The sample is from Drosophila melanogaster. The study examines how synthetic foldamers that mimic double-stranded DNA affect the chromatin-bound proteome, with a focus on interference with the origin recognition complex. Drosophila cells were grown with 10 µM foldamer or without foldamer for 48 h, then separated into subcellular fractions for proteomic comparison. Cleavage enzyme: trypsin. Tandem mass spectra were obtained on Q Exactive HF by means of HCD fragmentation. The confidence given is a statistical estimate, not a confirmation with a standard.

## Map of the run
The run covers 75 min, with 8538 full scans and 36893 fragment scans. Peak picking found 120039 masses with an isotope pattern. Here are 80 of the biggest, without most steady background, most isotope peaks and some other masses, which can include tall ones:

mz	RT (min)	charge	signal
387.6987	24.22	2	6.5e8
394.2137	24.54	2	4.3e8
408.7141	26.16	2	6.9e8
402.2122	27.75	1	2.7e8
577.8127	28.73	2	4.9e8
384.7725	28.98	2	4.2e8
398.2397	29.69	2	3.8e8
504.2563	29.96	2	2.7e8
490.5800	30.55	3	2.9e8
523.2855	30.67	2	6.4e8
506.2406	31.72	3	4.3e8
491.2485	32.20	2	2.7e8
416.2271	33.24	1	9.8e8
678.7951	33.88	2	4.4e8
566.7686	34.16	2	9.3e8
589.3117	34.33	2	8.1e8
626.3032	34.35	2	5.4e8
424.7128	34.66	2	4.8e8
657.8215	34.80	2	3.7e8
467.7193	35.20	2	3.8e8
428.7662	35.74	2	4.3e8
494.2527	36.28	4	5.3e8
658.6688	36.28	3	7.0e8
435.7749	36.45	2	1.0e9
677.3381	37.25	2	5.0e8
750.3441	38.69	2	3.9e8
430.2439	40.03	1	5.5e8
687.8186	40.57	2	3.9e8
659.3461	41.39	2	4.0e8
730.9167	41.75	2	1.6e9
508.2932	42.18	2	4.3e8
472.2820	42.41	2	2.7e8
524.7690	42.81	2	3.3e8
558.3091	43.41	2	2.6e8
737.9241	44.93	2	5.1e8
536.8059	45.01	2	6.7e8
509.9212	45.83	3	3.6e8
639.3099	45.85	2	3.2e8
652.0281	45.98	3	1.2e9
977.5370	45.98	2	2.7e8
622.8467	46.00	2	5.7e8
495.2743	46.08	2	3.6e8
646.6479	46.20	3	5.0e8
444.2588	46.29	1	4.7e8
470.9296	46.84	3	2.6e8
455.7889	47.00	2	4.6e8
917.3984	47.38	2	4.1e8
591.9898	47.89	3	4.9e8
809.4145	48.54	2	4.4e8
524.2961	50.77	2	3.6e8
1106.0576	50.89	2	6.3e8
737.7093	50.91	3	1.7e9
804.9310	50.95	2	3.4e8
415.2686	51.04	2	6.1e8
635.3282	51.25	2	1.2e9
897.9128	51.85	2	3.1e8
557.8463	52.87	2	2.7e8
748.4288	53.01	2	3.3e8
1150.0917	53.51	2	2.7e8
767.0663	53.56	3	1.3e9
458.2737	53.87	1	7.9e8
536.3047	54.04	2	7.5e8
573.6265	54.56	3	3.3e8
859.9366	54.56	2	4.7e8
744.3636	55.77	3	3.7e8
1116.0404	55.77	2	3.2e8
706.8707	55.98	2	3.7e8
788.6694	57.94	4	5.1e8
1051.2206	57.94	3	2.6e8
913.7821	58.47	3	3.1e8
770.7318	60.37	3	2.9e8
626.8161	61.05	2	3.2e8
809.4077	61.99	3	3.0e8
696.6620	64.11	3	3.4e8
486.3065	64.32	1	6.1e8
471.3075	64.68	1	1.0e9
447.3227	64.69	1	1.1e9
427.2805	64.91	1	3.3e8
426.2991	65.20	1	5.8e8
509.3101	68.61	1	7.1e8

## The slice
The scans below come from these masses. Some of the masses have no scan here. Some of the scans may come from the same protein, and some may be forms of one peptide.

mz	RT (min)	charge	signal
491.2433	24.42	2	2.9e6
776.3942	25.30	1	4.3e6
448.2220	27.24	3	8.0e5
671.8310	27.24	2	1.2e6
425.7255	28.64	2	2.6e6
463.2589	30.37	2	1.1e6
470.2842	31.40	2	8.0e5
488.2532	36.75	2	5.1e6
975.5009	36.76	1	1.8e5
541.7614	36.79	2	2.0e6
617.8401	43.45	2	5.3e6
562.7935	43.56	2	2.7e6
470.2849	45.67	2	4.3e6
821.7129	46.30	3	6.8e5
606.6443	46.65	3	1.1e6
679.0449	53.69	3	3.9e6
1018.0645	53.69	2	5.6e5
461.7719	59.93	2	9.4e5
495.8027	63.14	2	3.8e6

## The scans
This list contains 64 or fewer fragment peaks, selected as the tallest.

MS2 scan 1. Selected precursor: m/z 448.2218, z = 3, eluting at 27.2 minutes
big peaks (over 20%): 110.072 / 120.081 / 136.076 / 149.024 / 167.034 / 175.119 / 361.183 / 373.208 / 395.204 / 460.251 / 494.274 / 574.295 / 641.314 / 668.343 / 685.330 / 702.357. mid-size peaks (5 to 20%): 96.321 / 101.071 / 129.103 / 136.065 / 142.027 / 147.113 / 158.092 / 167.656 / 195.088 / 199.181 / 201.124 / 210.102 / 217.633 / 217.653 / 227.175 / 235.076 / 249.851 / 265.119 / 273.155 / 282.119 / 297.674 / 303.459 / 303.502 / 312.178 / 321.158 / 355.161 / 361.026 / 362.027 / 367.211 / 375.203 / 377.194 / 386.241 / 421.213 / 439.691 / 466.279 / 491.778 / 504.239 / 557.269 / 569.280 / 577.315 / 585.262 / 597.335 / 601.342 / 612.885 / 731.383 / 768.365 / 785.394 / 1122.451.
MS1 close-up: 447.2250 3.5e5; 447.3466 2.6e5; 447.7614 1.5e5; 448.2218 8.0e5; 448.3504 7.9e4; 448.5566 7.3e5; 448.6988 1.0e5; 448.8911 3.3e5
Assignments: 101.07 -> Imm-Q, 110.07 -> Imm-H, 158.09 -> y_1-NH3, 175.12 -> y_1, 195.09 -> b_2, 201.12 -> SL internal, 282.12 -> b_3, 321.16 -> b_6²⁺, 361.18 -> y_3, 367.21 -> a_4, 377.19 -> b_4-H2O, 395.20 -> b_4, 460.25 -> y_4, 466.28 -> a_5, 494.27 -> b_5, 557.27 -> y_5-NH3, 574.30 -> y_5, 641.31 -> b_6, 685.33 -> y_6-NH3, 702.36 -> y_6, 785.39 -> y_7-CH4SO
Proposed sequence: HGSLVM[+15.9949]QNVGER [firm]

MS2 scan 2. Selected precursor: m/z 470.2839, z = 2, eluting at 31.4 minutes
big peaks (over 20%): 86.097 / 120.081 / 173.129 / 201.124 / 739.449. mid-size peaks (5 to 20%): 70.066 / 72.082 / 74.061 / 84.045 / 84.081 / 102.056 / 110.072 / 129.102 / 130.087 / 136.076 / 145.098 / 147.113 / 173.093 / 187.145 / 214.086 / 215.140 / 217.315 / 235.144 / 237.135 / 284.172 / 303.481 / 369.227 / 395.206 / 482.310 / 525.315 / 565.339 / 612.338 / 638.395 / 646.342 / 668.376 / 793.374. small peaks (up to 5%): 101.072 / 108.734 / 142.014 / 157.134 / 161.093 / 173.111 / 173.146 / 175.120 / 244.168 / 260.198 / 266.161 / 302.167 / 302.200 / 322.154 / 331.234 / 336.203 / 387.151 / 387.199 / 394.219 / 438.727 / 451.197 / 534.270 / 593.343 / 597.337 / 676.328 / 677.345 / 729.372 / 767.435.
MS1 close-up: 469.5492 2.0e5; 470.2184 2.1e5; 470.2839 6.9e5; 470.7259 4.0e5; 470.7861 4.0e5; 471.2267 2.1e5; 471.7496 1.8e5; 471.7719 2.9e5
Assignments: 74.06 -> Imm-T, 84.05 -> Imm-Q-NH3, 84.08 -> Imm-K-NH3, 86.10 -> Imm-L/I, 101.07 -> Imm-Q, 110.07 -> Imm-H, 129.10 -> y_1-H2O, 130.09 -> y_1-NH3, 147.11 -> y_1, 173.13 -> a_2, 187.15 -> IT-CO internal, 201.12 -> b_2, 215.14 -> IT internal, 266.16 -> y_2-H2O, 284.17 -> y_2, 302.17 -> b_3, 394.22 -> y_3-H2O, 395.21 -> y_3-NH3, 525.32 -> y_4, 638.40 -> y_5, 739.45 -> y_6
Proposed sequence: SITLLQHK [firm]

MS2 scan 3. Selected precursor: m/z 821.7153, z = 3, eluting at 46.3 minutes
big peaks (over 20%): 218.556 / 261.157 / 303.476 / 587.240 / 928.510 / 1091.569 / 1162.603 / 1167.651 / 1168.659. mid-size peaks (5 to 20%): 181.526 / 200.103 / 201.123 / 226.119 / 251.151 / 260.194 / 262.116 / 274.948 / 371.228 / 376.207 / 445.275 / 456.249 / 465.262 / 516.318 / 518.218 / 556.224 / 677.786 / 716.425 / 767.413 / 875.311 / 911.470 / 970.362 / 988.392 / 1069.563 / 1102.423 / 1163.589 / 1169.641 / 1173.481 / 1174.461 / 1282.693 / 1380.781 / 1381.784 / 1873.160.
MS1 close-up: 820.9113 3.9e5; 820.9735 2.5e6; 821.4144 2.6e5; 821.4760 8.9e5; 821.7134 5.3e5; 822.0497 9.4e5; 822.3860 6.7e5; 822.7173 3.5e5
Assignments: 200.10 -> AQ internal, 201.12 -> a_2, 261.16 -> y_2, 445.28 -> y_4, 456.25 -> y_9-NH3²⁺, 516.32 -> y_5, 587.24 -> b_10²⁺, 677.79 -> b_12-H2O²⁺, 716.43 -> y_7, 875.31 -> b_7, 911.47 -> y_9-NH3, 928.51 -> y_9, 970.36 -> b_8-H2O, 988.39 -> b_8, 1091.57 -> y_10, 1102.42 -> b_9, 1162.60 -> y_11, 1173.48 -> b_10
Proposed sequence: EVNHM[+15.9949]C[+58.0055]SLNAQAYPDSLALANK [good]

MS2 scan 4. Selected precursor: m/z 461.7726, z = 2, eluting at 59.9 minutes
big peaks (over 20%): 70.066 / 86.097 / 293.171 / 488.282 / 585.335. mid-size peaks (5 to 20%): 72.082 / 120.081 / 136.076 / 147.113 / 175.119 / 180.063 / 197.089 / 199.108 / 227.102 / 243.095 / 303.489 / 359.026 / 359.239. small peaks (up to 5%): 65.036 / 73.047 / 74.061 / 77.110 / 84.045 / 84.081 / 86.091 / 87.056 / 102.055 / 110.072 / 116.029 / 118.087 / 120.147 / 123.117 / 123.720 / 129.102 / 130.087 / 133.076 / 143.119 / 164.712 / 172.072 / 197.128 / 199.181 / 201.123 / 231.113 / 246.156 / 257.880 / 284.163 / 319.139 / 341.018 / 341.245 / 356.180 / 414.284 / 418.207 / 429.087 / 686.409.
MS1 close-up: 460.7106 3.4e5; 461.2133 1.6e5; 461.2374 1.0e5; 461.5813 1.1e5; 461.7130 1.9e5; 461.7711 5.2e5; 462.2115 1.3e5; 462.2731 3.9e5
Assignments: 70.07 -> Imm-P, 84.05 -> a_1, 86.10 -> Imm-L/I, 102.06 -> Imm-E, 175.12 -> y_1, 197.13 -> a_2, 199.11 -> PE-CO internal, 227.10 -> PE internal, 246.16 -> y_2, 284.16 -> y_5-H2O²⁺, 293.17 -> y_5²⁺, 359.24 -> y_3, 488.28 -> y_4, 585.34 -> y_5
Proposed sequence: [-17.0265]-QLLPELAR [firm]

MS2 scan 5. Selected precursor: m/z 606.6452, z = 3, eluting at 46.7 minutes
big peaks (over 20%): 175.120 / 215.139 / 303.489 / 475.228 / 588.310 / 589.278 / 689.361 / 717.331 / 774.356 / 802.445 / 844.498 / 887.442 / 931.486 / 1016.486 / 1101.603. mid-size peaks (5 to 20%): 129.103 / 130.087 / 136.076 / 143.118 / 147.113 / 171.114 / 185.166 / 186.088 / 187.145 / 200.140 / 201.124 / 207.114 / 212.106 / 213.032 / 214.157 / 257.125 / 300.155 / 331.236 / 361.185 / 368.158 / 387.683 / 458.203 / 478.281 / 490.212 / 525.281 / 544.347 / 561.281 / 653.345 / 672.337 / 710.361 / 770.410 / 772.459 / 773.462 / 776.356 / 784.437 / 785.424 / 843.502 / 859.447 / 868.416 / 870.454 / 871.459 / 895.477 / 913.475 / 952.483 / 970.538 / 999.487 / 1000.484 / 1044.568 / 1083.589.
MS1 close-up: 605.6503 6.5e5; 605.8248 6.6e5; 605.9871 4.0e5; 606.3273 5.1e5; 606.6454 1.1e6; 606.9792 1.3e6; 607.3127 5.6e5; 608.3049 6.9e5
Assignments: 143.12 -> AV-CO internal, 171.11 -> AV internal, 175.12 -> y_1, 186.09 -> QG internal, 187.15 -> LT-CO internal, 215.14 -> LT internal, 300.16 -> GLE internal, 361.19 -> y_3, 387.68 -> b_7²⁺, 458.20 -> y_4-NH3, 475.23 -> y_4, 490.21 -> b_4, 525.28 -> b_5-CH4SO, 561.28 -> a_5, 588.31 -> y_5, 589.28 -> b_5, 672.34 -> y_6-NH3, 689.36 -> y_6, 710.36 -> b_7-CH4SO, 717.33 -> b_6, 774.36 -> b_7, 784.44 -> y_7-H2O, 785.42 -> y_7-NH3, 802.45 -> y_7, 859.45 -> a_8, 887.44 -> b_8, 913.48 -> y_8-H2O, 931.49 -> y_8, 952.48 -> b_9-CH4SO, 1016.49 -> b_9, 1044.57 -> y_9, 1083.59 -> y_10-H2O, 1101.60 -> y_10
Proposed sequence: M[+15.9949]RDAVQGLELTLNGER [firm]

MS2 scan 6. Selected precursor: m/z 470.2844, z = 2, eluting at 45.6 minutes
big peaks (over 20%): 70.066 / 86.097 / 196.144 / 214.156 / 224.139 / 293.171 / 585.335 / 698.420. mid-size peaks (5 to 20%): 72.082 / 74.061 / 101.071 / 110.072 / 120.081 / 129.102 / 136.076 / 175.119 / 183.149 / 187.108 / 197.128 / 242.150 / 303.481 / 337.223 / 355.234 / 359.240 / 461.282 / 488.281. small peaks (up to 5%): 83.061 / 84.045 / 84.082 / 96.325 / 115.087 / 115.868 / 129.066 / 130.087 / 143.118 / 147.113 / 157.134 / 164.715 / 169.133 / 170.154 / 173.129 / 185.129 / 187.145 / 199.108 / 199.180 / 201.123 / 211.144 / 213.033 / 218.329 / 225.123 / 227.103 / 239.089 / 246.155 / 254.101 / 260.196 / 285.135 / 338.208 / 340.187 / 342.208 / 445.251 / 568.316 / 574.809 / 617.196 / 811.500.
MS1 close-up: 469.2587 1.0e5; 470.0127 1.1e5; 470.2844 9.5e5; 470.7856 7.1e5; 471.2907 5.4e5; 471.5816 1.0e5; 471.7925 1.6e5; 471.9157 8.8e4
Compared with scan 4, the neutral mass is about 17.02 Da heavier. The peaks in common include scan 4's y_1, y_2, y_3, y_4, y_5 and y_5²⁺.
Assignments: 70.07 -> Imm-P, 84.05 -> Imm-E-H2O, 86.10 -> Imm-L/I, 101.07 -> a_1, 157.13 -> LA-CO internal, 175.12 -> y_1, 183.15 -> LP-CO internal, 185.13 -> LA internal, 199.11 -> PE-CO internal, 211.14 -> LP internal, 214.16 -> a_2, 224.14 -> b_2-H2O, 225.12 -> b_2-NH3, 227.10 -> PE internal, 242.15 -> b_2, 246.16 -> y_2, 293.17 -> y_5²⁺, 337.22 -> b_3-H2O, 338.21 -> b_3-NH3, 340.19 -> LPE internal, 355.23 -> b_3, 359.24 -> y_3, 461.28 -> precursor-H2O²⁺, 488.28 -> y_4, 585.34 -> y_5, 698.42 -> y_6, 811.50 -> y_7
Proposed sequence: QLLPELAR [firm]

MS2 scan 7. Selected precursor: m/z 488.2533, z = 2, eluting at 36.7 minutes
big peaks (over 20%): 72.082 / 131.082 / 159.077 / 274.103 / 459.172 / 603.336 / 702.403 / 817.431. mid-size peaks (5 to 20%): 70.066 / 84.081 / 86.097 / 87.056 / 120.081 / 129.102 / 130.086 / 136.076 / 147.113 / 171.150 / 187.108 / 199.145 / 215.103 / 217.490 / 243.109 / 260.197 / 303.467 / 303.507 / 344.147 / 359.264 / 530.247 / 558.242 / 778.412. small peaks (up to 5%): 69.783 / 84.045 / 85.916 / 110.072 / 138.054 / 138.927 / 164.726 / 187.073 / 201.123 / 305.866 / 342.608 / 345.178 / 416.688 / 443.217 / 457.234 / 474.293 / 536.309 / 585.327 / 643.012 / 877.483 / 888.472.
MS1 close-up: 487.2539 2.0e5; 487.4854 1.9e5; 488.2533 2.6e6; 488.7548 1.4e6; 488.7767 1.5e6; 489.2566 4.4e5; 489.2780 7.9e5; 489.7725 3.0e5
Assignments: 72.08 -> Imm-V, 84.05 -> Imm-E-H2O, 84.08 -> Imm-K-NH3, 86.10 -> Imm-L/I, 129.10 -> y_1-H2O, 130.09 -> y_1-NH3, 131.08 -> a_2, 147.11 -> y_1, 159.08 -> b_2, 187.07 -> AD internal, 187.11 -> DV-CO internal, 215.10 -> DV internal, 260.20 -> y_2, 274.10 -> b_3, 344.15 -> DVE internal, 359.26 -> y_3, 443.22 -> VEDV internal, 459.17 -> DVED internal, 474.29 -> y_4, 585.33 -> y_5-H2O, 603.34 -> y_5, 702.40 -> y_6, 817.43 -> y_7, 888.47 -> y_8
Proposed sequence: SADVEDVIK [firm]

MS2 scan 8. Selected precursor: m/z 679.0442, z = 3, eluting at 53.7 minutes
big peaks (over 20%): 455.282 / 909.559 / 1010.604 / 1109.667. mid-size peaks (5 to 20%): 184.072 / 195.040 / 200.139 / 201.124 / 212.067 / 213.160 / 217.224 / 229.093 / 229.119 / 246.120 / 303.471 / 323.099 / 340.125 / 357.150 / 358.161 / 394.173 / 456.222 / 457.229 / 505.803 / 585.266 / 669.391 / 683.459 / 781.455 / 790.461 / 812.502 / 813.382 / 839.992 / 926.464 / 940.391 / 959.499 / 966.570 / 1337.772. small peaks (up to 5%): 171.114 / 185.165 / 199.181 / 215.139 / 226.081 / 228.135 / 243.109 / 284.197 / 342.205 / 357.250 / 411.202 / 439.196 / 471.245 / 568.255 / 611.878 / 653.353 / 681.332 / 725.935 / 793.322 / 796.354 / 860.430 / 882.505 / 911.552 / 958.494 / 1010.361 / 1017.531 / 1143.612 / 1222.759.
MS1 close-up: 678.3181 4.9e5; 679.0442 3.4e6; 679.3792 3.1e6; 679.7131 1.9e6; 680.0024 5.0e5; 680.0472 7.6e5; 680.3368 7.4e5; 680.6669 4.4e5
Assignments: 171.11 -> GL internal, 185.17 -> LV-CO internal, 200.14 -> QV-CO internal, 201.12 -> VT internal, 212.07 -> b_2-NH3, 213.16 -> LV internal, 228.14 -> QV internal, 229.09 -> b_2, 229.12 -> VE internal, 243.11 -> NQ internal, 340.13 -> b_3-NH3, 342.21 -> VEI internal, 357.15 -> b_3, 357.25 -> y_3, 358.16 -> EID internal, 439.20 -> b_4-NH3, 455.28 -> y_8²⁺, 456.22 -> b_4, 457.23 -> VEID internal, 471.25 -> EIDL internal, 505.80 -> y_9²⁺, 585.27 -> b_5, 611.88 -> y_11²⁺, 669.39 -> y_12²⁺, 681.33 -> b_6-NH3, 683.46 -> y_6, 725.94 -> y_13²⁺, 781.46 -> y_14-H2O²⁺, 790.46 -> y_14²⁺, 796.35 -> b_7-NH3, 812.50 -> y_7, 813.38 -> b_7, 839.99 -> y_15²⁺, 909.56 -> y_8, 926.46 -> b_8, 1010.60 -> y_9, 1109.67 -> y_10, 1222.76 -> y_11, 1337.77 -> y_12
Proposed sequence: NNQVEIDLVTPEGLRPLK [firm]

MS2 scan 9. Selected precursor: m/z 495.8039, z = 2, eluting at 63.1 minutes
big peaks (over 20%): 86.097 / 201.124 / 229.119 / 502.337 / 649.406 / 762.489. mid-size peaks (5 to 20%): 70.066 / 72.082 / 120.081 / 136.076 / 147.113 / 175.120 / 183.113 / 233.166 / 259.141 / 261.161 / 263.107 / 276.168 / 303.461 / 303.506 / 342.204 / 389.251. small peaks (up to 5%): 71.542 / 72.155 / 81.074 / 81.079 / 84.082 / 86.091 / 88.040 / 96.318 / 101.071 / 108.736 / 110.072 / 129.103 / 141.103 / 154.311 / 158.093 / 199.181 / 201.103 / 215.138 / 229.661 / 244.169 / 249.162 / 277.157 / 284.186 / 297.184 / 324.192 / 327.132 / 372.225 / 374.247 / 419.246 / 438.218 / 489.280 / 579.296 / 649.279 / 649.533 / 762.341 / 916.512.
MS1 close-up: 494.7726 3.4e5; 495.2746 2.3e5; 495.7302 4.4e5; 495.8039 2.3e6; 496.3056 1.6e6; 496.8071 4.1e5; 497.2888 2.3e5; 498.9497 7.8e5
Assignments: 86.10 -> Imm-L/I, 88.04 -> a_1, 120.08 -> Imm-F, 158.09 -> y_1-NH3, 175.12 -> y_1, 201.12 -> a_2, 215.14 -> LT internal, 229.12 -> b_2, 233.17 -> LF-CO internal, 259.14 -> y_2-NH3, 261.16 -> LF internal, 276.17 -> y_2, 324.19 -> b_3-H2O, 342.20 -> b_3, 372.23 -> y_3-NH3, 374.25 -> LLF internal, 389.25 -> y_3, 502.34 -> y_4, 649.41 -> y_5, 762.49 -> y_6
Proposed sequence: DLLFILTR [firm]

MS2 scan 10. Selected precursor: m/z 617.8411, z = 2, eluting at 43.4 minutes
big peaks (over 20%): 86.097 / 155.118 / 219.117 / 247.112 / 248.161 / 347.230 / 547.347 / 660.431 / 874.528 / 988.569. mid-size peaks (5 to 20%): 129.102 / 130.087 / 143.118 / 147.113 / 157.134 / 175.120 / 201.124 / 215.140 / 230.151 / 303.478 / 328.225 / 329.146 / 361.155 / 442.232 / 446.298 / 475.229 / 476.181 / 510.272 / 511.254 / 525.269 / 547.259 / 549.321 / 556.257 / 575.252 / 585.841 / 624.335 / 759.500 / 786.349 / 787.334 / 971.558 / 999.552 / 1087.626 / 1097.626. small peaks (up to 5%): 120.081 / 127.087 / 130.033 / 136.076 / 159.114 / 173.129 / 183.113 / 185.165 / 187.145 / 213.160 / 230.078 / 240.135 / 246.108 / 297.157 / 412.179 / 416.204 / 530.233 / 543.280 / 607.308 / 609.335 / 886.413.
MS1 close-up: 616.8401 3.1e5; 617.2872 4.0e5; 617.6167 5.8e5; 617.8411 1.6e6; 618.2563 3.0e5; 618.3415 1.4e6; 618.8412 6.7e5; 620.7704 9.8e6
Assignments: 86.10 -> Imm-L/I, 129.10 -> y_1-H2O, 130.09 -> y_1-NH3, 147.11 -> y_1, 173.13 -> TV-CO internal, 183.11 -> b_2-CH4SO, 185.17 -> VI-CO internal, 187.15 -> IT-CO internal, 201.12 -> TV internal, 213.16 -> VI internal, 215.14 -> IT internal, 219.12 -> a_2, 230.08 -> ND internal, 230.15 -> y_2-H2O, 247.11 -> b_2, 248.16 -> y_2, 297.16 -> b_3-CH4SO, 329.15 -> VND internal, 347.23 -> y_3, 361.16 -> b_3, 442.23 -> NDVI internal, 446.30 -> y_4, 476.18 -> b_4, 511.25 -> b_5-CH4SO, 547.26 -> a_5, 547.35 -> y_5, 575.25 -> b_5, 585.84 -> precursor-CH4SO²⁺, 624.34 -> b_6-CH4SO, 660.43 -> y_6, 759.50 -> y_7, 874.53 -> y_8, 988.57 -> y_9
Proposed sequence: M[+15.9949]VNDVITVVTK [firm]

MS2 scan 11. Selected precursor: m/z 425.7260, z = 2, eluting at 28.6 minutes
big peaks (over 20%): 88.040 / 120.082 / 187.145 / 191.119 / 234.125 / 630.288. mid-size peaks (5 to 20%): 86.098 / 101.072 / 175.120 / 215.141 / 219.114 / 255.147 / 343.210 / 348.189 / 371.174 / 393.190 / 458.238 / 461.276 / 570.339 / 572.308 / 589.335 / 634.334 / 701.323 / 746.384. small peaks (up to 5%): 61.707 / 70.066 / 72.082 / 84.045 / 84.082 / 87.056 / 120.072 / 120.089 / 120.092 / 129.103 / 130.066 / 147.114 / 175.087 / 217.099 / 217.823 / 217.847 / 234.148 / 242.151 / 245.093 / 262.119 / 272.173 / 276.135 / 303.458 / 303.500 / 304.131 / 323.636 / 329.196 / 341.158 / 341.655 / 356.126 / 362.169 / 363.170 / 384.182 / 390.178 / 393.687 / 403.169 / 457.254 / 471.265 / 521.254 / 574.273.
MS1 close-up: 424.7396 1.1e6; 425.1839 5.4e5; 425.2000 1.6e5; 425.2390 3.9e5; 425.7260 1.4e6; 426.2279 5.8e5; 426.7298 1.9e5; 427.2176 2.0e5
Assignments: 84.05 -> Imm-Q-NH3, 84.08 -> Imm-K-NH3, 86.10 -> Imm-L/I, 87.06 -> a_1, 101.07 -> Imm-Q, 120.08 -> Imm-F, 129.10 -> y_1-H2O, 147.11 -> y_1, 234.13 -> a_2, 234.15 -> y_2, 245.09 -> b_2-NH3, 262.12 -> b_2, 348.19 -> y_3, 390.18 -> b_3, 461.28 -> y_4, 572.31 -> y_5-NH3, 589.34 -> y_5
Proposed sequence: NFQINSK [firm]

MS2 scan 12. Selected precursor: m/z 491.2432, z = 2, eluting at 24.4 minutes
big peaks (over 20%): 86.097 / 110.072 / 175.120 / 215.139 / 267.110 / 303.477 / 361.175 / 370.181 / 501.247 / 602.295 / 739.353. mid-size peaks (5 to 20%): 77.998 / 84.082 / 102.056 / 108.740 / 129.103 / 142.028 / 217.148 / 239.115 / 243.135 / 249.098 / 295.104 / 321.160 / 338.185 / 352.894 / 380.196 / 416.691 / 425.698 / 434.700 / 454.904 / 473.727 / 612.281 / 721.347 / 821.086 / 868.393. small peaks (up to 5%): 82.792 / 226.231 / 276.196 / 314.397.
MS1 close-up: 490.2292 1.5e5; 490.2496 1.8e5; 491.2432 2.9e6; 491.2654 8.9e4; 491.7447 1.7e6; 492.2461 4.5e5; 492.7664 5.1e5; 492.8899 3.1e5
Assignments: 86.10 -> Imm-L/I, 102.06 -> Imm-E, 110.07 -> Imm-H, 175.12 -> y_1, 215.14 -> a_2, 239.12 -> HT internal, 243.14 -> b_2, 249.10 -> EH-H2O internal, 267.11 -> EH internal, 321.16 -> y_2-NH3, 338.19 -> y_2, 361.18 -> y_5-H2O²⁺, 370.18 -> y_5²⁺, 380.20 -> b_3, 425.70 -> y_6-H2O²⁺, 434.70 -> y_6²⁺, 501.25 -> y_3, 602.30 -> y_4, 721.35 -> y_5-H2O, 739.35 -> y_5, 868.39 -> y_6
Proposed sequence: IEHTYYR [firm]

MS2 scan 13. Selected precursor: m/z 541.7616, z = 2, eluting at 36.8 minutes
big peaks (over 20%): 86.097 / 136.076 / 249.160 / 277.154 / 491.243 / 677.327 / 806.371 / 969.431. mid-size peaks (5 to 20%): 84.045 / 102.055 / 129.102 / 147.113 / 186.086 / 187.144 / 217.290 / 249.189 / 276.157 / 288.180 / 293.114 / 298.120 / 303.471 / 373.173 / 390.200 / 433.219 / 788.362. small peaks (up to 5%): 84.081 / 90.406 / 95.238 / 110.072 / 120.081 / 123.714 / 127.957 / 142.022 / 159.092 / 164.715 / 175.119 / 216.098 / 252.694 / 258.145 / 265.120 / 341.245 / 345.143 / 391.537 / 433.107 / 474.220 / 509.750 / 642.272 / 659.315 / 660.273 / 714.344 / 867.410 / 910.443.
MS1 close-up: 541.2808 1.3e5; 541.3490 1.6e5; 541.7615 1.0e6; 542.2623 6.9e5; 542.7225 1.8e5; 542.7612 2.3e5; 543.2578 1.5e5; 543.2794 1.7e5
Assignments: 84.05 -> Imm-E-H2O, 84.08 -> Imm-K-NH3, 86.10 -> Imm-L/I, 102.06 -> Imm-E, 129.10 -> y_1-H2O, 136.08 -> Imm-Y, 147.11 -> y_1, 159.09 -> Imm-W, 216.10 -> TN internal, 249.16 -> a_2, 258.15 -> y_2-H2O, 265.12 -> YE-CO internal, 276.16 -> y_2, 277.15 -> b_2, 293.11 -> YE internal, 345.14 -> TNE internal, 373.17 -> y_3-NH3, 390.20 -> y_3, 474.22 -> y_4-NH3, 491.24 -> y_4, 659.32 -> y_5-H2O, 677.33 -> y_5, 788.36 -> y_6-H2O, 806.37 -> y_6, 969.43 -> y_7
Proposed sequence: LYEWTNEK [firm]

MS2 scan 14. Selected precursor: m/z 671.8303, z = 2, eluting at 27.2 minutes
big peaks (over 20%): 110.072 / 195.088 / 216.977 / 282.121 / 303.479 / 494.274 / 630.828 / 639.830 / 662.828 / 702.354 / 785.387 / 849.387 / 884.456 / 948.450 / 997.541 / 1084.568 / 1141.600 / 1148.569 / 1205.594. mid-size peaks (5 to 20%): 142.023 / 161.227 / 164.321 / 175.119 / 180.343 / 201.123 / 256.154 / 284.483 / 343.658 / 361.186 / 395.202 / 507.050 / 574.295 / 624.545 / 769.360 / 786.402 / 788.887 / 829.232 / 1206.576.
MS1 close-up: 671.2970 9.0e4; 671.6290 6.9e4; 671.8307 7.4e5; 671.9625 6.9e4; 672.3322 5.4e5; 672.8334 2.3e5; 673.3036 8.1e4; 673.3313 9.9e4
The same neutral mass as scan 1, in a different charge state and at about the same time. Recurring here: scan 1's b_2, b_3, b_4, b_5, y_1, y_3, y_5 and y_6.
Assignments: 110.07 -> Imm-H, 175.12 -> y_1, 195.09 -> b_2, 201.12 -> SL internal, 282.12 -> b_3, 361.19 -> y_3, 395.20 -> b_4, 494.27 -> b_5, 574.30 -> y_5, 639.83 -> precursor-CH4SO²⁺, 662.83 -> precursor-H2O²⁺, 702.35 -> y_6, 769.36 -> b_7, 785.39 -> y_7-CH4SO, 849.39 -> y_7, 884.46 -> y_8-CH4SO, 948.45 -> y_8, 997.54 -> y_9-CH4SO, 1084.57 -> y_10-CH4SO, 1141.60 -> y_11-CH4SO, 1148.57 -> y_10, 1205.59 -> y_11
Proposed sequence: HGSLVM[+15.9949]QNVGER [firm]

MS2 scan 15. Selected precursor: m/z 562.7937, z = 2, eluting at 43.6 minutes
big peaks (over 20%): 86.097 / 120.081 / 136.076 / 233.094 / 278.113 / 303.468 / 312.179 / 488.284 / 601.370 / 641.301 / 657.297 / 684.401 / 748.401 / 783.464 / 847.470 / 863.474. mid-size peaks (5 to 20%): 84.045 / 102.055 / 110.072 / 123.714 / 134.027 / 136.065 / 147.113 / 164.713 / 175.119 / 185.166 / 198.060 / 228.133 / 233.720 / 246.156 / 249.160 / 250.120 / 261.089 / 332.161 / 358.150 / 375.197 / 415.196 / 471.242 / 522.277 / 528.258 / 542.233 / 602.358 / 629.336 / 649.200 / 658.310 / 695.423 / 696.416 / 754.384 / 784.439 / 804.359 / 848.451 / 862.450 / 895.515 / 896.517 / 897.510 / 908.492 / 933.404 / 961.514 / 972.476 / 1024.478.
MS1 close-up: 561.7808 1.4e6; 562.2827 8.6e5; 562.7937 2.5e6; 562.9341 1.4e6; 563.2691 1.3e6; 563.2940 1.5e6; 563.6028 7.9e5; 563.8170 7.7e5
Assignments: 84.05 -> Imm-E-H2O, 86.10 -> Imm-L/I, 102.06 -> Imm-E, 136.08 -> Imm-Y, 175.12 -> y_1, 246.16 -> y_2, 250.12 -> a_2, 261.09 -> b_2-NH3, 278.11 -> b_2, 375.20 -> y_3, 488.28 -> y_4, 601.37 -> y_5, 684.40 -> y_6-CH4SO, 748.40 -> y_6, 847.47 -> y_7, 897.51 -> y_8-CH4SO, 961.51 -> y_8
Proposed sequence: YNVM[+15.9949]ILEAR [firm]

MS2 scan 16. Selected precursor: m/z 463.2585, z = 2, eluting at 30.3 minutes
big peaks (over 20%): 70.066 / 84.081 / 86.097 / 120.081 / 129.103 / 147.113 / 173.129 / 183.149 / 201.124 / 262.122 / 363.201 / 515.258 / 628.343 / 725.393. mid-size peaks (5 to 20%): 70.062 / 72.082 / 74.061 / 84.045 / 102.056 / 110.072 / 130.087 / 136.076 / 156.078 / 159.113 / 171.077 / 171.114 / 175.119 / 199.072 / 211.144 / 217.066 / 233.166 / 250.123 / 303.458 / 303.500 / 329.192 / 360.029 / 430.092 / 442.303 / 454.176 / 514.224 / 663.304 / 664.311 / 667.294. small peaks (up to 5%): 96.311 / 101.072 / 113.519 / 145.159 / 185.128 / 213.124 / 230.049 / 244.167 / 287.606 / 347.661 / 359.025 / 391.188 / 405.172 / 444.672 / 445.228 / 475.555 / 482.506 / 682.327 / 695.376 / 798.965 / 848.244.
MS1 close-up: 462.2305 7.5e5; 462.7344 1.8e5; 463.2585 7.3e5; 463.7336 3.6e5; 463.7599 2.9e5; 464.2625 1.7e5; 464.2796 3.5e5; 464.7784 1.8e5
Assignments: 70.07 -> Imm-P, 72.08 -> Imm-V, 74.06 -> a_1, 84.05 -> Imm-E-H2O, 86.10 -> Imm-L/I, 102.06 -> Imm-E, 171.11 -> LG internal, 173.13 -> a_2, 175.12 -> y_1, 183.15 -> PL-CO internal, 201.12 -> b_2, 211.14 -> PL internal, 329.19 -> y_3, 363.20 -> y_7²⁺, 515.26 -> y_5, 628.34 -> y_6, 725.39 -> y_7
Proposed sequence: TVPLGEGPR [firm]

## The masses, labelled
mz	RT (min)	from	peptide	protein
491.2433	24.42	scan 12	IEHTYYR	pic
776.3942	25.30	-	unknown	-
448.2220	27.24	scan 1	HGSLVM[+15.9949]QNVGER	pic
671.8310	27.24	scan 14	HGSLVM[+15.9949]QNVGER	pic
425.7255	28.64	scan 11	NFQINSK	pic
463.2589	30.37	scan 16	TVPLGEGPR	pic
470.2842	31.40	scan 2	SITLLQHK	pic
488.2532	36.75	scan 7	SADVEDVIK	pic
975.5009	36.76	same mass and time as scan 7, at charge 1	SADVEDVIK	pic
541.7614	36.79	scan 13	LYEWTNEK	pic
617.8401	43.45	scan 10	M[+15.9949]VNDVITVVTK	pic
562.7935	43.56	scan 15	YNVM[+15.9949]ILEAR	pic
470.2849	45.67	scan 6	QLLPELAR	pic
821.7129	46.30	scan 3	EVNHM[+15.9949]C[+58.0055]SLNAQAYPDSLALANK	pic
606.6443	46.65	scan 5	M[+15.9949]RDAVQGLELTLNGER	pic
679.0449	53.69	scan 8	NNQVEIDLVTPEGLRPLK	pic
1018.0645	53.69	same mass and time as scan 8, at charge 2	NNQVEIDLVTPEGLRPLK	pic
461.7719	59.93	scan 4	[-17.0265]-QLLPELAR	pic
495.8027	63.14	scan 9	DLLFILTR	pic

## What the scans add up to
- Scans 1, 2, 3, 4, 5, 6, 7, 8, 9, 10, 11, 12, 13, 14, 15 and 16: 14 peptides of DNA damage-binding protein 1 (pic, Q9XYZ5). These scans cover residues 36-53, 75-82, 84-103, 674-695, 713-721, 891-898, 930-937, 991-998, 1010-1021, 1069-1082, 1106-1121 and 1123-1131 of its 1140 residues.